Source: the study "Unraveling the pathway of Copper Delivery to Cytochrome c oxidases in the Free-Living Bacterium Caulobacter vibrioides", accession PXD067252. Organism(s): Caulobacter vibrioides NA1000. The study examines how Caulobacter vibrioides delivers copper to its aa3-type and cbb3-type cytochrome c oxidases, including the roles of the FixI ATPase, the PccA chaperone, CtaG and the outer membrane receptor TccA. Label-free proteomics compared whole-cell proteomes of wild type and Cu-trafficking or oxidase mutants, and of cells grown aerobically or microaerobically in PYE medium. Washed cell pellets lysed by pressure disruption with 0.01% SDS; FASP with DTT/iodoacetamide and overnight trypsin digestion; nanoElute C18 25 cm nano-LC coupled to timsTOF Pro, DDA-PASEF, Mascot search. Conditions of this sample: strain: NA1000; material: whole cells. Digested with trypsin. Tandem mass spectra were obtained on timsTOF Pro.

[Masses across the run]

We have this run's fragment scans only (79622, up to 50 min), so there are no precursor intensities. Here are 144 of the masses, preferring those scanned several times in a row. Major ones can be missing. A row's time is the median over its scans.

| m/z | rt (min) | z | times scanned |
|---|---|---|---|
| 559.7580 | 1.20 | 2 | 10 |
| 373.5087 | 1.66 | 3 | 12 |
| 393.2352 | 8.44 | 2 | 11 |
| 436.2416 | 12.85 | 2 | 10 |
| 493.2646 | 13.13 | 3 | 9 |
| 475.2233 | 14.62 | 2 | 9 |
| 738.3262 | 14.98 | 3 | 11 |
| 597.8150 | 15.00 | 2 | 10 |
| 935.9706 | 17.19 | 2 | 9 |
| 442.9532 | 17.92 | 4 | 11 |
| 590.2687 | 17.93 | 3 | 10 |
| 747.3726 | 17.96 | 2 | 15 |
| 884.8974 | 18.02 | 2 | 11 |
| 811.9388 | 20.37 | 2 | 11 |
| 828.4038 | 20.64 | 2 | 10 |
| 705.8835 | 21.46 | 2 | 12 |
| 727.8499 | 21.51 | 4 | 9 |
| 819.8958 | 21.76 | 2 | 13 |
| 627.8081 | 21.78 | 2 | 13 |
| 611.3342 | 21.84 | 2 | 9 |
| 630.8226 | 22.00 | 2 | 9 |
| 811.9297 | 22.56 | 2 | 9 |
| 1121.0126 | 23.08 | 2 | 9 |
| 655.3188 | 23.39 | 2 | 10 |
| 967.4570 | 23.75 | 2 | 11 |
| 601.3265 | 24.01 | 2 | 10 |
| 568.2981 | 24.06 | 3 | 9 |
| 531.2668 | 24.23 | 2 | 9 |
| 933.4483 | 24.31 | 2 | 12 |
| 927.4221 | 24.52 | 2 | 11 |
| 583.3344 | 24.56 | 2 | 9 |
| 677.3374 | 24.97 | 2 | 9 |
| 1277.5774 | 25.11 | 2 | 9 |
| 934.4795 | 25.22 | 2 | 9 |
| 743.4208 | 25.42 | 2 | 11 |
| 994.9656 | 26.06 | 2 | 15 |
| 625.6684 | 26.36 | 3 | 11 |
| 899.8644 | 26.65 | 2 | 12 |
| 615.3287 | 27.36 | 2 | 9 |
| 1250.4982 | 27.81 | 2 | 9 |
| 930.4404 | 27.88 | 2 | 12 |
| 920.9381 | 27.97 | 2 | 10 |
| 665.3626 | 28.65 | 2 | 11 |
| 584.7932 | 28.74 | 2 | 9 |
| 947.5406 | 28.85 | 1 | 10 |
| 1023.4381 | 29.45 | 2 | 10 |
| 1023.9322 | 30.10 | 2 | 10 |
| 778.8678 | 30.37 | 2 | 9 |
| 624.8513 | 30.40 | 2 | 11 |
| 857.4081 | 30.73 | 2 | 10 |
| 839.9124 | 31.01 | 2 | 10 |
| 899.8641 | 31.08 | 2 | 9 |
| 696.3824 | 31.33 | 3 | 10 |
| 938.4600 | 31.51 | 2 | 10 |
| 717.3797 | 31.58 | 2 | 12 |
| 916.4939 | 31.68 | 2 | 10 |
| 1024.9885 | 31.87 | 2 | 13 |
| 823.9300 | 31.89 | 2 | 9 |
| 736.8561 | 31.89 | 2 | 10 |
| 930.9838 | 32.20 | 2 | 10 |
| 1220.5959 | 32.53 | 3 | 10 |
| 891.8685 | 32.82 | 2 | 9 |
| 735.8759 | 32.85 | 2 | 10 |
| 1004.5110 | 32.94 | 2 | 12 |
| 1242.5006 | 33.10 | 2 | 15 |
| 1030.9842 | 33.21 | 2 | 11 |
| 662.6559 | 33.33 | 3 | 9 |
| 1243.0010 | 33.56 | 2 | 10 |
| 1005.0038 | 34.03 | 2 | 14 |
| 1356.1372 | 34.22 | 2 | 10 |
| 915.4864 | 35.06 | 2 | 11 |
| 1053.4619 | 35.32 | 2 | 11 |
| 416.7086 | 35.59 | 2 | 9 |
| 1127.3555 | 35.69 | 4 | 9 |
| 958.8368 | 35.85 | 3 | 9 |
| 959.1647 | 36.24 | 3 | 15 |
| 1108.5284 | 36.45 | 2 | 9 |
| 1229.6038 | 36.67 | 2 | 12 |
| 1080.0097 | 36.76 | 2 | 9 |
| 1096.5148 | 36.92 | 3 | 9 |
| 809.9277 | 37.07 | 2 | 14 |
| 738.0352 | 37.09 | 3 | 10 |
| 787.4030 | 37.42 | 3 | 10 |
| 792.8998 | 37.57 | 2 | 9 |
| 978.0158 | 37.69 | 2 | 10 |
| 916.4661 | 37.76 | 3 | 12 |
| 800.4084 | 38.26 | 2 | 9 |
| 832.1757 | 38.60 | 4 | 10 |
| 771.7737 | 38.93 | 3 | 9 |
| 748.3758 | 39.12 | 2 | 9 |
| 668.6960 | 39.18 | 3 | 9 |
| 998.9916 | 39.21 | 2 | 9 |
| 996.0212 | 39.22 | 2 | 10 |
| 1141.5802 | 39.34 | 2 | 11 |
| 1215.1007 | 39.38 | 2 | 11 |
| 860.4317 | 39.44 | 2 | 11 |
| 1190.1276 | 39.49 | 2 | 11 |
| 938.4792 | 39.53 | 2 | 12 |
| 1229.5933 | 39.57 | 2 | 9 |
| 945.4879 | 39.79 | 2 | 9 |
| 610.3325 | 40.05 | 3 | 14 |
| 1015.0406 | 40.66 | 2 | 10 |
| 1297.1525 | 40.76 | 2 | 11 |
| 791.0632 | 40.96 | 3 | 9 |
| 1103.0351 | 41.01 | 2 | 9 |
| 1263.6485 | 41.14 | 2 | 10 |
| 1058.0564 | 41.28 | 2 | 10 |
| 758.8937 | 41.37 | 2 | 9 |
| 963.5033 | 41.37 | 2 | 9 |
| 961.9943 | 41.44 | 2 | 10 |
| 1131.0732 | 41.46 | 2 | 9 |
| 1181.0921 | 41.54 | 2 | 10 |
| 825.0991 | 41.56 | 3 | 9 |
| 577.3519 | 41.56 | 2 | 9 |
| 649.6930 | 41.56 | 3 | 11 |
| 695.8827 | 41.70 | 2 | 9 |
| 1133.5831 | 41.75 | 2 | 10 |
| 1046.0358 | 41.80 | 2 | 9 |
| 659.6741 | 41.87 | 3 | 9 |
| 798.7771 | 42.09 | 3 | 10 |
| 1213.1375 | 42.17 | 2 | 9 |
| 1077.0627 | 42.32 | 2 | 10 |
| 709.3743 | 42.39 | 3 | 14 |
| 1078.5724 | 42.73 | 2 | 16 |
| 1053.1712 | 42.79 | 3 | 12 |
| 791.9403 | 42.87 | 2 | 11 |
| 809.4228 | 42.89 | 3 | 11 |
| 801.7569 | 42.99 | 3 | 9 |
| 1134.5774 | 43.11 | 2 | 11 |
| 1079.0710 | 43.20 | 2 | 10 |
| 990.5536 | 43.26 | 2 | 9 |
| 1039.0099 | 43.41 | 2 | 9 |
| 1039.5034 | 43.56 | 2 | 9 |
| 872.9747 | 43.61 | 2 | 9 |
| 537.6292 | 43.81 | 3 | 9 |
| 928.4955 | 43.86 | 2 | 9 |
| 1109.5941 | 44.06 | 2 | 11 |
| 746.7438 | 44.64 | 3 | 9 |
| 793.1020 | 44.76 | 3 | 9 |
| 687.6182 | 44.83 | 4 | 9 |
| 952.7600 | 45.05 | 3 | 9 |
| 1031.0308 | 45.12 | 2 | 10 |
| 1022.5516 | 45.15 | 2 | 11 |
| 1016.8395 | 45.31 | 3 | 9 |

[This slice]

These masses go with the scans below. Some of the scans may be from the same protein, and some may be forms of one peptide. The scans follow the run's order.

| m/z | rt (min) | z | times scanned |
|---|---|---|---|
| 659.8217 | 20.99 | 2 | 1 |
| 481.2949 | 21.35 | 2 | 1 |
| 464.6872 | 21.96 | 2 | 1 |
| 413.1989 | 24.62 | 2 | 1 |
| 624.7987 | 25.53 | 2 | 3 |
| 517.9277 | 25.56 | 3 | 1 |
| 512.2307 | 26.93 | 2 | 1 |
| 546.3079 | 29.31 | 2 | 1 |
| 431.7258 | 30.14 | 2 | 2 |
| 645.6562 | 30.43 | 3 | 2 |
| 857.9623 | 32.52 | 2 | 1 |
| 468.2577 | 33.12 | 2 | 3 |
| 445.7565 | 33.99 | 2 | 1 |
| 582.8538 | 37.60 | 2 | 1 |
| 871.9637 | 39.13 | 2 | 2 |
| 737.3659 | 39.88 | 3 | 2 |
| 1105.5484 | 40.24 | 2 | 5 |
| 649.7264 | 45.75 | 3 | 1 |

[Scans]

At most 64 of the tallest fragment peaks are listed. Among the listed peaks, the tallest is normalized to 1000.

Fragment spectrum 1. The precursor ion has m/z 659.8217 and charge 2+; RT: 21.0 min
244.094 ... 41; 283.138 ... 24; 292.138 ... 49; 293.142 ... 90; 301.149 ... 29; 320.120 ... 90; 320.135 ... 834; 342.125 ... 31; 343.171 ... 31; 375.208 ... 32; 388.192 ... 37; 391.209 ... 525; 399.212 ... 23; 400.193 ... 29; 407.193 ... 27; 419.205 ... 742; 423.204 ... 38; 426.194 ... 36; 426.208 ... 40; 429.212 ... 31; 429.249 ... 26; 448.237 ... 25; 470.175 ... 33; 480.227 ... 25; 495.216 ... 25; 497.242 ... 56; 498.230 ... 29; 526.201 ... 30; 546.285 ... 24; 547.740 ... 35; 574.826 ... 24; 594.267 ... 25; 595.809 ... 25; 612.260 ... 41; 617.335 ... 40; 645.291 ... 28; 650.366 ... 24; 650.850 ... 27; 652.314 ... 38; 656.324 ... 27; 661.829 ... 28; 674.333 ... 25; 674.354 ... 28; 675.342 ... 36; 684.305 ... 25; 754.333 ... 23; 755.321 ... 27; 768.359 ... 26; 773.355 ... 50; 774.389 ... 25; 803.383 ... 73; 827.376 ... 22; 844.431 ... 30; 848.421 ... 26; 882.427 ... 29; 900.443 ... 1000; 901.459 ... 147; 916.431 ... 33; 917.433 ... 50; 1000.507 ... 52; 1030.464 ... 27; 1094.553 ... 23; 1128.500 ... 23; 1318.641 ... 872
Putative IDs: no reliable match

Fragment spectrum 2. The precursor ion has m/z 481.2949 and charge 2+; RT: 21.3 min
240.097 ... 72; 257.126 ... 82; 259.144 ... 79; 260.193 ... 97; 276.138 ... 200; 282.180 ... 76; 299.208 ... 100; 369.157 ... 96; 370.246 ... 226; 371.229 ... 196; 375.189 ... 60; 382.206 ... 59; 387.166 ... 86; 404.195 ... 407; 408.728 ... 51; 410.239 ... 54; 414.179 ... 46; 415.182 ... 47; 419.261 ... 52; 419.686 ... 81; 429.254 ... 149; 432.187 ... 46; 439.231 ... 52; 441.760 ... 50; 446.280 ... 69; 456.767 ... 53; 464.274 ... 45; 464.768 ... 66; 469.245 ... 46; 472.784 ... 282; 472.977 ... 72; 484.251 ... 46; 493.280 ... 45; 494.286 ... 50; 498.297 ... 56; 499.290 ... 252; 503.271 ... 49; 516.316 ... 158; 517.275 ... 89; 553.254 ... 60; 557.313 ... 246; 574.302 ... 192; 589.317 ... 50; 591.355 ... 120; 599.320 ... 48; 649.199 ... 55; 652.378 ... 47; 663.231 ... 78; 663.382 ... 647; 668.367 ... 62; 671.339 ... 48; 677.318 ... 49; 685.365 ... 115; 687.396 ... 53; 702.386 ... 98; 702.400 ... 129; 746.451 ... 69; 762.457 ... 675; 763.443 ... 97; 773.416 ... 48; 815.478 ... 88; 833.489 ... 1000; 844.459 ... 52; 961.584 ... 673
Putative IDs:
#1 KAVFQQLK, probability 99%
Source protein: Probable coniferyl aldehyde dehydrogenase (calB, Q9A777)
Interpreted peaks:
- 833.489: y7
- 762.457: y6
- 961.584: precursor
- 663.382: y5
- 404.195: int FQQ
- 472.784: precursor-NH3 2+
- 499.290: y4-NH3
- 557.313: b5-NH3
- 370.246: y3-H2O
- 371.229: y3-NH3
- 516.316: y4
- 429.254: b4-NH3
- 702.400: b6
- 685.365: b6-NH3
- 299.208: b3
- 260.193: y2
- 517.275: int FQQL
- 815.478: b7
- 257.126: int QQ
- 282.180: b3-NH3
- 446.280: b4
- 408.728: y7-NH3 2+

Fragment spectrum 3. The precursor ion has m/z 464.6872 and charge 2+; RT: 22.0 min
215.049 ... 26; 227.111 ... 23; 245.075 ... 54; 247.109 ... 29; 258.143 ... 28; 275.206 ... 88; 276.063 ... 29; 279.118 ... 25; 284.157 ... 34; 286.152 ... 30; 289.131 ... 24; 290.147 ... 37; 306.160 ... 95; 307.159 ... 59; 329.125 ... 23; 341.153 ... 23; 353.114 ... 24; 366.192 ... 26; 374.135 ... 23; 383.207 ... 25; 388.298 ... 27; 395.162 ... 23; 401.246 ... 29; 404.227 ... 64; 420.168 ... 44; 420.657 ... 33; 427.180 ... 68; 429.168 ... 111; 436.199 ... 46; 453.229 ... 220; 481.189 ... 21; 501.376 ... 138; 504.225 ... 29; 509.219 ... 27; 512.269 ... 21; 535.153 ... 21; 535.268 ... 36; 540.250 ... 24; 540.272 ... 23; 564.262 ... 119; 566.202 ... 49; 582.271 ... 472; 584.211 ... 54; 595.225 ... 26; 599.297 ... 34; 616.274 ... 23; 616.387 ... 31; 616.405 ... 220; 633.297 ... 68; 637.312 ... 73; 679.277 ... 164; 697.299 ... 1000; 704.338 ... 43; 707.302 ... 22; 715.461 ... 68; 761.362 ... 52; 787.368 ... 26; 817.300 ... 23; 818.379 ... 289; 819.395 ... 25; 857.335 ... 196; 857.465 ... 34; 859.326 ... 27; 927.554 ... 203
Putative IDs:
#1 AC[Carbamidomethyl]DEFMR, probability 99%
Source protein: Phenylalanine-4-hydroxylase (phhA, Q9A7V7)
Interpreted peaks:
- 697.299: y5
- 582.271: y4
- 453.229: y3
- 857.335: y6
- 564.262: y4-H2O
- 429.168: y6 2+
- 306.160: y2
- 436.199: y3-NH3
- 420.168: y6-H2O 2+
- 420.657: y6-NH3 2+
- 276.063: int C[Carbamidomethyl]D
- 279.118: int FM
- 289.131: y2-NH3

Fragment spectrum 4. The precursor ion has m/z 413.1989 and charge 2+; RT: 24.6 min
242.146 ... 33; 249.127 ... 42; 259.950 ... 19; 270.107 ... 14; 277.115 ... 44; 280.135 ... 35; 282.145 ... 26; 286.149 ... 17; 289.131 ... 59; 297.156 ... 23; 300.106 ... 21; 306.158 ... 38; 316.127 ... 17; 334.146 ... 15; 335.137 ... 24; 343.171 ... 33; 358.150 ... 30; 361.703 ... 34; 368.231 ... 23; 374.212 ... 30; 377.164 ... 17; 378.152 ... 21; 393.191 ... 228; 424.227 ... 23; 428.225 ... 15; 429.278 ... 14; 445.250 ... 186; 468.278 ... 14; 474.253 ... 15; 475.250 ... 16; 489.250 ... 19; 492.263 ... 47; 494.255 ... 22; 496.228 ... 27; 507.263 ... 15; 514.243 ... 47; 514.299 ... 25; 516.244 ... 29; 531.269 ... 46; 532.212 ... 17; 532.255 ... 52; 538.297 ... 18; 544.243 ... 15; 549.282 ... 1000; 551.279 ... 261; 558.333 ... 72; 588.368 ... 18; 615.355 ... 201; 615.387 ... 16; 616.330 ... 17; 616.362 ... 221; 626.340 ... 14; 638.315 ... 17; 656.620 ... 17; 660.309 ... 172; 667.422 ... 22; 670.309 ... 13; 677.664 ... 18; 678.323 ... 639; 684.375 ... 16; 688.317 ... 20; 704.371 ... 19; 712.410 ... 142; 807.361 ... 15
Putative IDs:
#1 FEGVSMR, probability 99%
Source protein: Cell division ATP-binding protein FtsE (ftsE, A0A0H3CBQ9)
Interpreted peaks:
- 549.282: y5
- 678.323: y6
- 393.191: y3
- 660.309: y6-H2O
- 289.131: y2-NH3
- 532.255: y5-NH3
- 492.263: y4
- 531.269: y5-H2O
- 277.115: b2
- 249.127: a2
- 306.158: y2
- 316.127: b3-H2O
- 334.146: b3
- 474.253: y4-H2O
Further peaks fit a co-eluting peptide: LPGLAAQR/2 at m/z 413.25, with y3 374.212, y4 445.250, y5 558.333, y6 615.355, y7 712.410

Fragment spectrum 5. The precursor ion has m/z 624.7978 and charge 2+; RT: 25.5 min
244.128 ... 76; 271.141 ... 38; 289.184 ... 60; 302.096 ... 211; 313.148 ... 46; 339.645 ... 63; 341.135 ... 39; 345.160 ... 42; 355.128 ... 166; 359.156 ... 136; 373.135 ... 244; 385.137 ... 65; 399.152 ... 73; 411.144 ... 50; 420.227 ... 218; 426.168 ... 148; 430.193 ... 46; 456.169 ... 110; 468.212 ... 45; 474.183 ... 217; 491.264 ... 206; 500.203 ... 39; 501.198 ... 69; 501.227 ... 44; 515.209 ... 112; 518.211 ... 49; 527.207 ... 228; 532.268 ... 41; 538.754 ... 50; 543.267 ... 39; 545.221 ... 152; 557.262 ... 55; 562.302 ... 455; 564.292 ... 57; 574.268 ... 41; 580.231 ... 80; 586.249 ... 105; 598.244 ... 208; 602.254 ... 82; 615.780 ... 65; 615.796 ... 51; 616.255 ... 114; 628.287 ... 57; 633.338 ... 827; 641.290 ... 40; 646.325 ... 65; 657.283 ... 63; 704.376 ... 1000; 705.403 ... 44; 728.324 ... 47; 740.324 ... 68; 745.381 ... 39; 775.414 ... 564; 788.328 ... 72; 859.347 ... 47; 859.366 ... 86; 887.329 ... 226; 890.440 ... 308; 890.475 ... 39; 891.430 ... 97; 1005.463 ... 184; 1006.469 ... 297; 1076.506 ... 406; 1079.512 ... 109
Putative IDs:
#1 TAADDAAAAAMAAK, probability 99%
Source protein: Uncharacterized protein (CCNA_01581, A0A0H3C8B7)
Interpreted peaks:
- 704.376: y8
- 633.338: y7
- 775.414: y9
- 562.302: y6
- 1076.506: y12
- 890.440: y10
- 373.135: int AADD
- 527.207: b6-H2O
- 420.227: y4
- 474.183: b5
- 302.096: int ADD
- 598.244: b7-H2O
- 491.264: y5
- 1005.463: y11
- 545.221: b6
- 359.156: b4
- 616.255: b7
- 456.169: b5-H2O
- 244.128: b3
- 740.324: b9-H2O
- 289.184: y3
- 615.796: precursor-H2O 2+
- 538.754: y12 2+
- 345.160: int AAAM
- 574.268: y13 2+

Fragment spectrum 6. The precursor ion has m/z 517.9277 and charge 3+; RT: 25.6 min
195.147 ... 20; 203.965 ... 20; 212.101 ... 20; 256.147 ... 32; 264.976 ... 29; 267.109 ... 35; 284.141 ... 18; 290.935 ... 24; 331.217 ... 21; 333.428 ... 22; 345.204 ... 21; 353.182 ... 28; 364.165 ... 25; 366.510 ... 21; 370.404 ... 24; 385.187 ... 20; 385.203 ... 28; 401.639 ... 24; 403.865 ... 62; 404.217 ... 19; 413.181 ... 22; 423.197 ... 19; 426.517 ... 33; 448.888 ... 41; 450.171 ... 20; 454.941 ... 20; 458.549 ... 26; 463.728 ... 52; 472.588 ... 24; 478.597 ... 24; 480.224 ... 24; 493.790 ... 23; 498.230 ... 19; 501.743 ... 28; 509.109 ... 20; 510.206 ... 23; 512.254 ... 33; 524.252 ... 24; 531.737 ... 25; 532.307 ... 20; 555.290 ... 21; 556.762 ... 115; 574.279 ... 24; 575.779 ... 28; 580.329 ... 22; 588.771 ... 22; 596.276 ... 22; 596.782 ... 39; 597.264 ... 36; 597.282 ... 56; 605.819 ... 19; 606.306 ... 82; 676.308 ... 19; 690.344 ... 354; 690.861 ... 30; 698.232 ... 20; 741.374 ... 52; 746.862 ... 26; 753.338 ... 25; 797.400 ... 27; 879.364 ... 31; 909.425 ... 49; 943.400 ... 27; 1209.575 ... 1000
Putative IDs:
#1 ATGLPWEHEAERR, probability 99%
Source protein: Glutamate racemase (murI, A0A0H3CCL4)
Interpreted peaks:
- 1209.575: y9
- 690.344: y11 2+
- 556.762: y8 2+
- 597.282: y9-NH3 2+ isotope
- 463.728: y7 2+
- 909.425: y7-NH3
- 596.782: y9-NH3 2+
- 267.109: int EH
- 512.254: precursor-NH3 3+
- 797.400: y6
- 413.181: int PWE
- 596.276: y9-H2O 2+
- 331.217: y2
- 212.101: b3-H2O
- 284.141: int PW

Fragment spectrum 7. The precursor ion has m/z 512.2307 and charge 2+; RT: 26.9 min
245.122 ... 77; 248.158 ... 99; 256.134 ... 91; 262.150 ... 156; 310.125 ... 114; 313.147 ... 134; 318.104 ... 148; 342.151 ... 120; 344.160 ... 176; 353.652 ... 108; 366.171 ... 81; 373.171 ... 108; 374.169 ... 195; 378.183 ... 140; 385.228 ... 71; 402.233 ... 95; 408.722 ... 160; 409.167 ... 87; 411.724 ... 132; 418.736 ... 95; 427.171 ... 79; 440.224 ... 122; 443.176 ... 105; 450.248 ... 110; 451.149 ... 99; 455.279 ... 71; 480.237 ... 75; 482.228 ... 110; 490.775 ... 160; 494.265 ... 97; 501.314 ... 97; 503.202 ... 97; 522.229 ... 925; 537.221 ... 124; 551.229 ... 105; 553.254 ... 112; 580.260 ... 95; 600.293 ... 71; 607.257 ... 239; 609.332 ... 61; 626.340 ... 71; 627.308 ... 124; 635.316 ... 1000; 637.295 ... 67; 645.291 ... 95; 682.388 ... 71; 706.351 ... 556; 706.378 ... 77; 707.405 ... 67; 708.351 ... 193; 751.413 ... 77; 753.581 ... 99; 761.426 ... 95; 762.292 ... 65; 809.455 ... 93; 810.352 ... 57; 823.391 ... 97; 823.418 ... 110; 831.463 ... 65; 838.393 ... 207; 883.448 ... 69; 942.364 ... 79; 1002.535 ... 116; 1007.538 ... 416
Putative IDs:
#1 ADMALMESR, probability 98%
Source protein: DUF1640 domain-containing protein (CCNA_02554, A0A0H3CA28)
Interpreted peaks:
- 635.316: y5
- 522.229: y4
- 706.351: y6
- 374.169: y3-NH3
- 262.150: y2
- 245.122: y2-NH3

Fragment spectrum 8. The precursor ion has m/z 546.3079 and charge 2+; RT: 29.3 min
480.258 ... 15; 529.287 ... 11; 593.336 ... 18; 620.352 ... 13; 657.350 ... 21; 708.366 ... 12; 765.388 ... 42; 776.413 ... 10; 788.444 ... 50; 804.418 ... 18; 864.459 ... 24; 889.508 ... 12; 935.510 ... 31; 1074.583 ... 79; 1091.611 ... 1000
Putative IDs:
#1 RFPAGQFIR, probability 90%
Source protein: Phenylalanine-4-hydroxylase (phhA, Q9A7V7)
Interpreted peaks:
- 1091.611: precursor
- 788.444: y7
- 935.510: y8
- 657.350: b6
- 804.418: b7
- 620.352: y5
- 529.287: b5

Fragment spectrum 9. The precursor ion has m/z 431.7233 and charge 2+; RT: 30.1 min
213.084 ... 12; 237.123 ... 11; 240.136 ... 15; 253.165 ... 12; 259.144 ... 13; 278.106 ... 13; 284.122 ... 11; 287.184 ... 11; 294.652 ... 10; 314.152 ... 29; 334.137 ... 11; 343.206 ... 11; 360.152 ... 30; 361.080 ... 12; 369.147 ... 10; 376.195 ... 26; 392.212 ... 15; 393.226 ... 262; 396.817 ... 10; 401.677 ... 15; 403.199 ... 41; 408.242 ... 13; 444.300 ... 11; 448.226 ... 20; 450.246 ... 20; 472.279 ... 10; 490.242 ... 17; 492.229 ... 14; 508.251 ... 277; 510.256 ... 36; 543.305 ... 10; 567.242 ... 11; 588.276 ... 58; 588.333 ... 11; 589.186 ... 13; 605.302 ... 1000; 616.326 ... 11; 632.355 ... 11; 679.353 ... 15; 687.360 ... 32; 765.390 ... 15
Putative IDs:
#1 SGIPDFAR, probability 90%
Source protein: Phenylalanine-4-hydroxylase (phhA, Q9A7V7)
Interpreted peaks:
- 605.302: y5
- 508.251: y4
- 393.226: y3
- 588.276: y5-NH3
- 360.152: int PDF
- 376.195: y3-NH3
- 490.242: y4-H2O
- 240.136: b3-H2O
- 334.137: int DFA

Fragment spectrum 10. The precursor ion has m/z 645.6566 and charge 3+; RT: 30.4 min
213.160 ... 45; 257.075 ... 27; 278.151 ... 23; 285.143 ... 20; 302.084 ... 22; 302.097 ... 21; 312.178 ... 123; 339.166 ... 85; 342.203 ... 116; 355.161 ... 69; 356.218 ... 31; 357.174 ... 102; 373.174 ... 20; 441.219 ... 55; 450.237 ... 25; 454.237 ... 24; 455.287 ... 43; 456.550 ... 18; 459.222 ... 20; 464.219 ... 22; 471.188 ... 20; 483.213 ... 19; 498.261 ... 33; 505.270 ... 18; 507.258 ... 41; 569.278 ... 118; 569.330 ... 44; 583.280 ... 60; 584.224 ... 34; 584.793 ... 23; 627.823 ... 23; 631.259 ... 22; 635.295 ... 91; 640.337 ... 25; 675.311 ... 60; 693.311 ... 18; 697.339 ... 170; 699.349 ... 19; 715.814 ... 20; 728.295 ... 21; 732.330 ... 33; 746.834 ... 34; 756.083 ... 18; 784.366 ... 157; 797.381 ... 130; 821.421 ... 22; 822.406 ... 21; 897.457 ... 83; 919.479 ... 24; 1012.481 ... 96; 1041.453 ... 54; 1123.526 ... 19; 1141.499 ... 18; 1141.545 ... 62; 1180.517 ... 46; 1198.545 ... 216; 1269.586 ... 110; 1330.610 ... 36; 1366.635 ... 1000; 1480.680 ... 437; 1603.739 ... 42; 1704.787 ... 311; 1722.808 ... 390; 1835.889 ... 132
Putative IDs:
#1 VIEINPAGEDLSQQEHR, probability 99%
Source protein: Probable coniferyl aldehyde dehydrogenase (calB, Q9A777)
Interpreted peaks:
- 1366.635: y12
- 1480.680: y13
- 1722.808: y15
- 1704.787: y15-H2O
- 1198.545: y10
- 697.339: y5
- 784.366: y6
- 1835.889: y16
- 797.381: y14 2+
- 312.178: y2
- 569.278: y4
- 342.203: b3
- 1269.586: y11
- 357.174: int EIN
- 1012.481: y8
- 635.295: y11 2+
- 339.166: int EIN-H2O
- 897.457: y7
- 355.161: int PAGE
- 675.311: y12-NH3 2+
- 441.219: y3
- 213.160: b2
- 569.330: b5
- 455.287: b4
- 732.330: y13-NH3 2+
- 356.218: int IEI
- 302.097: int GED
- 285.143: y4 2+

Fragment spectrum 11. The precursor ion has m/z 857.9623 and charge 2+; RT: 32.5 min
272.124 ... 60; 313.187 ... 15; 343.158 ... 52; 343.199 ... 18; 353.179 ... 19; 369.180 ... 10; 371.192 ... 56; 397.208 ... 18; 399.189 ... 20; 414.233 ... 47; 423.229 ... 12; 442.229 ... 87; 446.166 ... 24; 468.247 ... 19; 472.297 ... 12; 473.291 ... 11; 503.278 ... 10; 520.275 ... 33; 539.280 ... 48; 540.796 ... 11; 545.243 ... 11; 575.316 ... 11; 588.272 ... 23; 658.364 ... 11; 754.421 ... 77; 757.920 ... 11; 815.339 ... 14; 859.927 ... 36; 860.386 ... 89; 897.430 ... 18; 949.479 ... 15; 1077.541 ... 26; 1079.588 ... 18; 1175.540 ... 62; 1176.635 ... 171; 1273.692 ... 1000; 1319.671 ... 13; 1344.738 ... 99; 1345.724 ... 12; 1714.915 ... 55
Putative IDs:
#1 AEAVAPPPEVPANPSIR, probability 90%
Source protein: Uncharacterized protein (CCNA_01581, A0A0H3C8B7)
Interpreted peaks:
- 1273.692: y12
- 1176.635: y11
- 1344.738: y13
- 442.229: b5
- 754.421: y7
- 272.124: b3
- 371.192: b4
- 1714.915: precursor
- 539.280: b6
- 414.233: a5
- 520.275: int PPPEV
- 353.179: b4-H2O
- 397.208: int EVPA
- 1079.588: y10
- 343.199: a4
- 757.920: y15 2+

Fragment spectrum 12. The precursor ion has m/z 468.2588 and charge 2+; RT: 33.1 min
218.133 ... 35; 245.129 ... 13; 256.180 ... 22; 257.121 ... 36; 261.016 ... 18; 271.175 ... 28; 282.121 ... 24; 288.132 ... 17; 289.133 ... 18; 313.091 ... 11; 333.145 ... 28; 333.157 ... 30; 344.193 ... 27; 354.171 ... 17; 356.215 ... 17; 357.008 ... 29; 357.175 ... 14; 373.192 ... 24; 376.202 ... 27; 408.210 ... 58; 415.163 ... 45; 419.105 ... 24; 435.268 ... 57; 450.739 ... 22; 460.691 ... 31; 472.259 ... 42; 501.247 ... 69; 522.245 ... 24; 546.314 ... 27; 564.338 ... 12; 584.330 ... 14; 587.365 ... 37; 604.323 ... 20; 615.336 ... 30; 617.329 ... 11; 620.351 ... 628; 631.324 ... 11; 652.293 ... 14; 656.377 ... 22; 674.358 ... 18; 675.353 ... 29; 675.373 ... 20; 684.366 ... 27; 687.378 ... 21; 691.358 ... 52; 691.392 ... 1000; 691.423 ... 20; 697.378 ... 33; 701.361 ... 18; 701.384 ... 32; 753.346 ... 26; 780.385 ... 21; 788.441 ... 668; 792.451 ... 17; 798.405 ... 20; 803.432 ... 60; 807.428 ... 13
Compared with scan 8, the neutral mass is about 156.10 Da lighter. Shared peaks include that scan's y5 and y7. Shifted by that mass: that scan's b5 to 373.192 (b4 here), b6 to 501.247 (b5 here).
Putative IDs:
#1 FPAGQFIR, probability 99%
Source protein: Phenylalanine-4-hydroxylase (phhA, Q9A7V7)
Interpreted peaks:
- 691.392: y6
- 788.441: y7
- 620.351: y5
- 501.247: b5
- 435.268: y3
- 333.157: int GQF
- 271.175: y2-NH3
- 373.192: b4
- 674.358: y6-NH3
- 245.129: b2

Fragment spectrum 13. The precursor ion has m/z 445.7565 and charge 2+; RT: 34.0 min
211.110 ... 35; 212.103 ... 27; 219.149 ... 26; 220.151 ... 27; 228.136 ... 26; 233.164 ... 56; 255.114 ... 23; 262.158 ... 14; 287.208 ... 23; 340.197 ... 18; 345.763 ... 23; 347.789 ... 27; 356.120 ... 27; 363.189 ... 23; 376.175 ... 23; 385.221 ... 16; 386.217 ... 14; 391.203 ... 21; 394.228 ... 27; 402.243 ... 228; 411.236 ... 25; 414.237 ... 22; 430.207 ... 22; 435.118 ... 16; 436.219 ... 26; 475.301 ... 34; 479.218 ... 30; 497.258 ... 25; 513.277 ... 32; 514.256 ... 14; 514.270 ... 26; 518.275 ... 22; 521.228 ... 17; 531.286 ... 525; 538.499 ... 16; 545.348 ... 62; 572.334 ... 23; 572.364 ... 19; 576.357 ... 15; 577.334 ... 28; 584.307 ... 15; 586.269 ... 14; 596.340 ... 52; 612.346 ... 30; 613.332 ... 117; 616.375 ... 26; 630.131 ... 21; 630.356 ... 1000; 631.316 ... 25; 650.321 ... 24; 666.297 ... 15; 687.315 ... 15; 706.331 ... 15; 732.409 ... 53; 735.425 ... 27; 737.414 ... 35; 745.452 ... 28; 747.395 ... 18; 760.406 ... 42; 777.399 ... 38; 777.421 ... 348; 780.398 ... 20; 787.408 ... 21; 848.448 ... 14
Putative IDs:
#1 LFVELNR, probability 99%
Source protein: Cell division ATP-binding protein FtsE (ftsE, A0A0H3CBQ9)
Interpreted peaks:
- 630.356: y5
- 531.286: y4
- 777.421: y6
- 402.243: y3
- 613.332: y5-NH3
- 233.164: a2
- 760.406: y6-NH3
- 513.277: y4-H2O
- 612.346: y5-H2O
- 228.136: int LN
- 385.221: y3-NH3
- 514.256: y4-NH3

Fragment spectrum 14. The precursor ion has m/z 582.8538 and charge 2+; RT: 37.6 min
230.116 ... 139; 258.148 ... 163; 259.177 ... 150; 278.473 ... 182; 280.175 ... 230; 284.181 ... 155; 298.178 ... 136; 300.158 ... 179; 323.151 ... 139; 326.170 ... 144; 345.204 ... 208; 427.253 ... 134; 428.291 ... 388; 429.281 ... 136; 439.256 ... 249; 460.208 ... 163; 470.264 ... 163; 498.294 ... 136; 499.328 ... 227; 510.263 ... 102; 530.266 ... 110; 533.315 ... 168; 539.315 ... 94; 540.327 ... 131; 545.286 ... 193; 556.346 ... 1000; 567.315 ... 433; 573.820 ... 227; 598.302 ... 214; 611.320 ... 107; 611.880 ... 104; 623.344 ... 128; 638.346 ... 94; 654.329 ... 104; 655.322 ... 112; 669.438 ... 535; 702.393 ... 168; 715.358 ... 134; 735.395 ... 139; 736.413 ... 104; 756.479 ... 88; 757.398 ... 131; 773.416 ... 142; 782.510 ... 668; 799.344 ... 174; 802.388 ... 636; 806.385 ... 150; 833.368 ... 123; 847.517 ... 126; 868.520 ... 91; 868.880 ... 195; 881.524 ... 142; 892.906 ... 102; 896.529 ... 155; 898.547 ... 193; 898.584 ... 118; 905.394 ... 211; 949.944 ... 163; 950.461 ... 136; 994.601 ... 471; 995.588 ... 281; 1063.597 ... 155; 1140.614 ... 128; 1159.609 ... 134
Putative IDs:
#1 VAPDLLGAPALK, probability 99%
Source protein: Uncharacterized protein (CCNA_01084, A0A0H3C8L3)
Interpreted peaks:
- 556.346: y6
- 782.510: y8
- 669.438: y7
- 994.601: y10
- 567.315: int PDLLGA
- 428.291: y4
- 439.256: int PDLL
- 499.328: y5
- 533.315: y11 2+
- 539.315: y6-NH3

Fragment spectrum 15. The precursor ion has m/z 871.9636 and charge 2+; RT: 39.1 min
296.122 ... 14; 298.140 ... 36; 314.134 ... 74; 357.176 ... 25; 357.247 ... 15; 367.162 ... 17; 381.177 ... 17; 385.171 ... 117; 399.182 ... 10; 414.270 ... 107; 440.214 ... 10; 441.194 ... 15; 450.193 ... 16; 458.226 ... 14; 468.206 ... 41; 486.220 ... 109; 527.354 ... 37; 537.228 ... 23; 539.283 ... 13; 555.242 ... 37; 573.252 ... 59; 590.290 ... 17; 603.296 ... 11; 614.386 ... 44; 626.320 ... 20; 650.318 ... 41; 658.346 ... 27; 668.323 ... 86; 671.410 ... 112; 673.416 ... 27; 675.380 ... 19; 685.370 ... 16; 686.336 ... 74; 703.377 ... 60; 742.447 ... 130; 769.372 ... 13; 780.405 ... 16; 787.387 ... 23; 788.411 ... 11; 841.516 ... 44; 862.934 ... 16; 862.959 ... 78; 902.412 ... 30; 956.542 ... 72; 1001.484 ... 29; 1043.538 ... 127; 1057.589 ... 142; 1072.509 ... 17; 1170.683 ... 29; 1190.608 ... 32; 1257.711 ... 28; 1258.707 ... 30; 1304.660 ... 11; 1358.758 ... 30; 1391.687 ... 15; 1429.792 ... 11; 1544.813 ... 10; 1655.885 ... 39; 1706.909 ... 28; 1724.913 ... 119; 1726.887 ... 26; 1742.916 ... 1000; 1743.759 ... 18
Putative IDs:
#1 SPEATSLTDVAGSIGPLK, probability 99%
Source protein: Probable coniferyl aldehyde dehydrogenase (calB, Q9A777)
Interpreted peaks:
- 1742.916: precursor
- 1057.589: y11
- 742.447: y8
- 385.171: b4
- 671.410: y7
- 486.220: b5
- 414.270: y4
- 668.323: b7-H2O
- 862.959: precursor-H2O 2+
- 314.134: b3
- 686.336: b7
- 956.542: y10
- 573.252: b6
- 614.386: y6
- 841.516: y9
- 468.206: b5-H2O
- 1655.885: y17
- 527.354: y5
- 555.242: b6-H2O
- 298.140: int PEA
- 902.412: b9
- 1258.707: y13 isotope
- 1358.758: y14
- 1170.683: y12
- 1001.484: b10
- 1257.711: y13
- 658.346: a7
- 357.176: a4
- 787.387: b8
- 1072.509: b11
- 367.162: b4-H2O
- 357.247: y3
- 458.226: a5
- 296.122: b3-H2O
- 769.372: b8-H2O
- 1429.792: y15

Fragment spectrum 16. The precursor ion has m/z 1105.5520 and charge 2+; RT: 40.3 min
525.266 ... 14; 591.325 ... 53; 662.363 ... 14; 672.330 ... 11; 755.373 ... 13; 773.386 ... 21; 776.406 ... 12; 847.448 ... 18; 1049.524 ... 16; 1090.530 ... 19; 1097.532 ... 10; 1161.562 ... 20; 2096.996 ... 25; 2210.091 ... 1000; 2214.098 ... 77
Putative IDs:
#1 LPQADFTYLADQANAPYGVR, probability 99%
Source protein: Glutamate racemase (murI, A0A0H3CCL4)
Interpreted peaks:
- 2210.091: precursor
- 591.325: y5
- 2096.996: y19
- 773.386: b7
- 1161.562: y11
- 1090.530: y10
- 847.448: y8
- 1049.524: b9
- 525.266: b5
- 662.363: y6
- 755.373: b7-H2O
- 776.406: y7
- 672.330: b6

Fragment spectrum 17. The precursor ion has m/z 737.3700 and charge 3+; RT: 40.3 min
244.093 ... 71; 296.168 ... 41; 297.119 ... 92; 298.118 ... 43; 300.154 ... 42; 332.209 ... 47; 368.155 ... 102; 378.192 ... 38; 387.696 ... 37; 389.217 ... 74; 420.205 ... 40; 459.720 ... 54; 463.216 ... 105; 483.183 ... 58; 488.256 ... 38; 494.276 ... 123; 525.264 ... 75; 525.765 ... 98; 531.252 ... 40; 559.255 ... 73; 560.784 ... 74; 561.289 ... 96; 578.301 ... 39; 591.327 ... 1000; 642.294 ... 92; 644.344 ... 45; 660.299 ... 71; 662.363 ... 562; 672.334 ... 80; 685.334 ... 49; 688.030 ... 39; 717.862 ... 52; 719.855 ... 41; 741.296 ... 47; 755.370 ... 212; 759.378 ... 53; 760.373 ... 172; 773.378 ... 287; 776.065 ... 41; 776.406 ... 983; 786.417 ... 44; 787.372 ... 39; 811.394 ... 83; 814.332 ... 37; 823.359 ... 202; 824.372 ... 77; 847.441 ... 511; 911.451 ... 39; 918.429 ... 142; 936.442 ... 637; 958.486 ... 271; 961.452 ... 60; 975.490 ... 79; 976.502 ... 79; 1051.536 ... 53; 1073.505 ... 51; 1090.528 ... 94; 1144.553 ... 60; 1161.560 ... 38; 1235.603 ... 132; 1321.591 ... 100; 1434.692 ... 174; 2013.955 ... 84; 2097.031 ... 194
Same neutral mass as scan 16, at another charge and at about the same time. Recurring here: that scan's b7, y5, y6, y7, y8, y10, y11 and y19.
Putative IDs:
#1 LPQADFTYLADQANAPYGVR, probability 99%
Source protein: Glutamate racemase (murI, A0A0H3CCL4)
Interpreted peaks:
- 591.327: y5
- 776.406: y7
- 936.442: b8
- 662.363: y6
- 847.441: y8
- 773.378: b7
- 958.486: y9-NH3
- 755.370: b7-H2O
- 2097.031: y19
- 1434.692: b13
- 918.429: b8-H2O
- 1235.603: b11
- 494.276: y4
- 463.216: int YLAD
- 1090.528: y10
- 672.334: b6
- 975.490: y9
- 976.502: y9 isotope
- 525.264: b5
- 559.255: int PQADF
- 244.093: int DQ
- 660.299: int PQADFT
- 1144.553: y11-NH3
- 759.378: y7-NH3
- 1073.505: y10-NH3
- 644.344: a6
- 300.154: int LAD
- 296.168: y5 2+
- 488.256: y9 2+
- 1161.560: y11

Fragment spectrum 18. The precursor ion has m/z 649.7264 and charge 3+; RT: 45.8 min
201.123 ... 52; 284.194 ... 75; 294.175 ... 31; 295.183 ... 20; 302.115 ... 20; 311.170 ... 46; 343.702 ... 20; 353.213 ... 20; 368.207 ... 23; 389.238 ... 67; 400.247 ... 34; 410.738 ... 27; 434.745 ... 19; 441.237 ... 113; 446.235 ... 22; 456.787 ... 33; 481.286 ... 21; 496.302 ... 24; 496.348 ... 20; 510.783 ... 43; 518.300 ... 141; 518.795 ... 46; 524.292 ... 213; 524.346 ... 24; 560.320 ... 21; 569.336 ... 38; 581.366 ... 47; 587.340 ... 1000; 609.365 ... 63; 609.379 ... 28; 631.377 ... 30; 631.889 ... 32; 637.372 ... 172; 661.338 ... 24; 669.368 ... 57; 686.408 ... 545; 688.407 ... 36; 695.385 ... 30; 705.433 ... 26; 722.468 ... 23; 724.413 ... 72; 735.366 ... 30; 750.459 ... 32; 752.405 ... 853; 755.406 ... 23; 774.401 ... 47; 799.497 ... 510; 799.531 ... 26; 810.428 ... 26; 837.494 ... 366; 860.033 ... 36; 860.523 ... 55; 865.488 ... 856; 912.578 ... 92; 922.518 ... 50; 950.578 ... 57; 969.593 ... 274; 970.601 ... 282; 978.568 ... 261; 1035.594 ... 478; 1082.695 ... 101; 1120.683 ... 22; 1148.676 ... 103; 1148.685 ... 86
Putative IDs:
#1 DIGRPVNILGIIVPTIEK, probability 99%
Source protein: Glutamate racemase (murI, A0A0H3CCL4)
Interpreted peaks:
- 587.340: y5
- 865.488: b8
- 752.405: b7
- 686.408: y6
- 799.497: y7
- 1035.594: b10
- 837.494: a8
- 970.601: y9 isotope
- 969.593: y9
- 978.568: b9
- 518.300: b10 2+
- 441.237: int PTIE
- 1148.676: b11
- 1082.695: y10
- 912.578: y8
- 724.413: a7
- 389.238: y3
- 950.578: a9
- 201.123: a2
- 311.170: b6-NH3 2+
- 569.336: y5-H2O
- 860.033: y16 2+
- 400.247: y7 2+
- 456.787: y8 2+
- 294.175: y5 2+
- 631.377: b12 2+
- 735.366: b7-NH3
- 1120.683: a11
- 481.286: b9-NH3 2+
- 343.702: y6 2+

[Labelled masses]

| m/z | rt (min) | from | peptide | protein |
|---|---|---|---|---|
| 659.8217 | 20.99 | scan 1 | unknown | - |
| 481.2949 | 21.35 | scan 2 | KAVFQQLK | calB |
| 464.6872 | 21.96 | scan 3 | AC[Carbamidomethyl]DEFMR | phhA |
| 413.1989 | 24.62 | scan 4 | FEGVSMR | ftsE |
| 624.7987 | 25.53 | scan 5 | TAADDAAAAAMAAK | Uncharacterized protein (A0A0H3C8B7) |
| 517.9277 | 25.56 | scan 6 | ATGLPWEHEAERR | murI |
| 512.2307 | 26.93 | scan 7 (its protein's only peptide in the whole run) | ADMALMESR | DUF1640 domain-containing protein (A0A0H3CA28) (rests on one peptide) |
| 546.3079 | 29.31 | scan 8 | RFPAGQFIR | phhA |
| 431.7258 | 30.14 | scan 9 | SGIPDFAR | phhA |
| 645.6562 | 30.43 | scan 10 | VIEINPAGEDLSQQEHR | calB |
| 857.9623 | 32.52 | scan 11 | AEAVAPPPEVPANPSIR | Uncharacterized protein (A0A0H3C8B7) |
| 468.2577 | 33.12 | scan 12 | FPAGQFIR | phhA |
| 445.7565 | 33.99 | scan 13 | LFVELNR | ftsE |
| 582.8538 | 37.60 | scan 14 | VAPDLLGAPALK | Uncharacterized protein (A0A0H3C8L3) |
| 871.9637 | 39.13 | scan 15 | SPEATSLTDVAGSIGPLK | calB |
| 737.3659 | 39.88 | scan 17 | LPQADFTYLADQANAPYGVR | murI |
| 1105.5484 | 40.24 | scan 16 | LPQADFTYLADQANAPYGVR | murI |
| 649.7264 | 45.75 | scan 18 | DIGRPVNILGIIVPTIEK | murI |

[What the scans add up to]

- Scans 2, 10 and 15: 3 peptides of Probable coniferyl aldehyde dehydrogenase (calB, Q9A777). These scans cover residues 68-85, 323-339 and 451-458 of its 485 residues.
- Scans 3, 8, 9 and 12: 4 peptides of Phenylalanine-4-hydroxylase (phhA, Q9A7V7). These scans cover residues 50-56, 66-73 and 106-114 of its 294 residues.
- Scans 4 and 13: 2 peptides of Cell division ATP-binding protein FtsE (ftsE, A0A0H3CBQ9). These scans cover residues 17-23 and 192-198 of its 235 residues.
- Scans 5 and 11: 2 peptides of Uncharacterized protein (CCNA_01581, A0A0H3C8B7). These scans cover residues 46-59 and 68-84 of its 110 residues.
- Scans 6, 16, 17 and 18: 3 peptides of Glutamate racemase (murI, A0A0H3CCL4). These scans cover residues 22-41 and 91-121 of its 282 residues.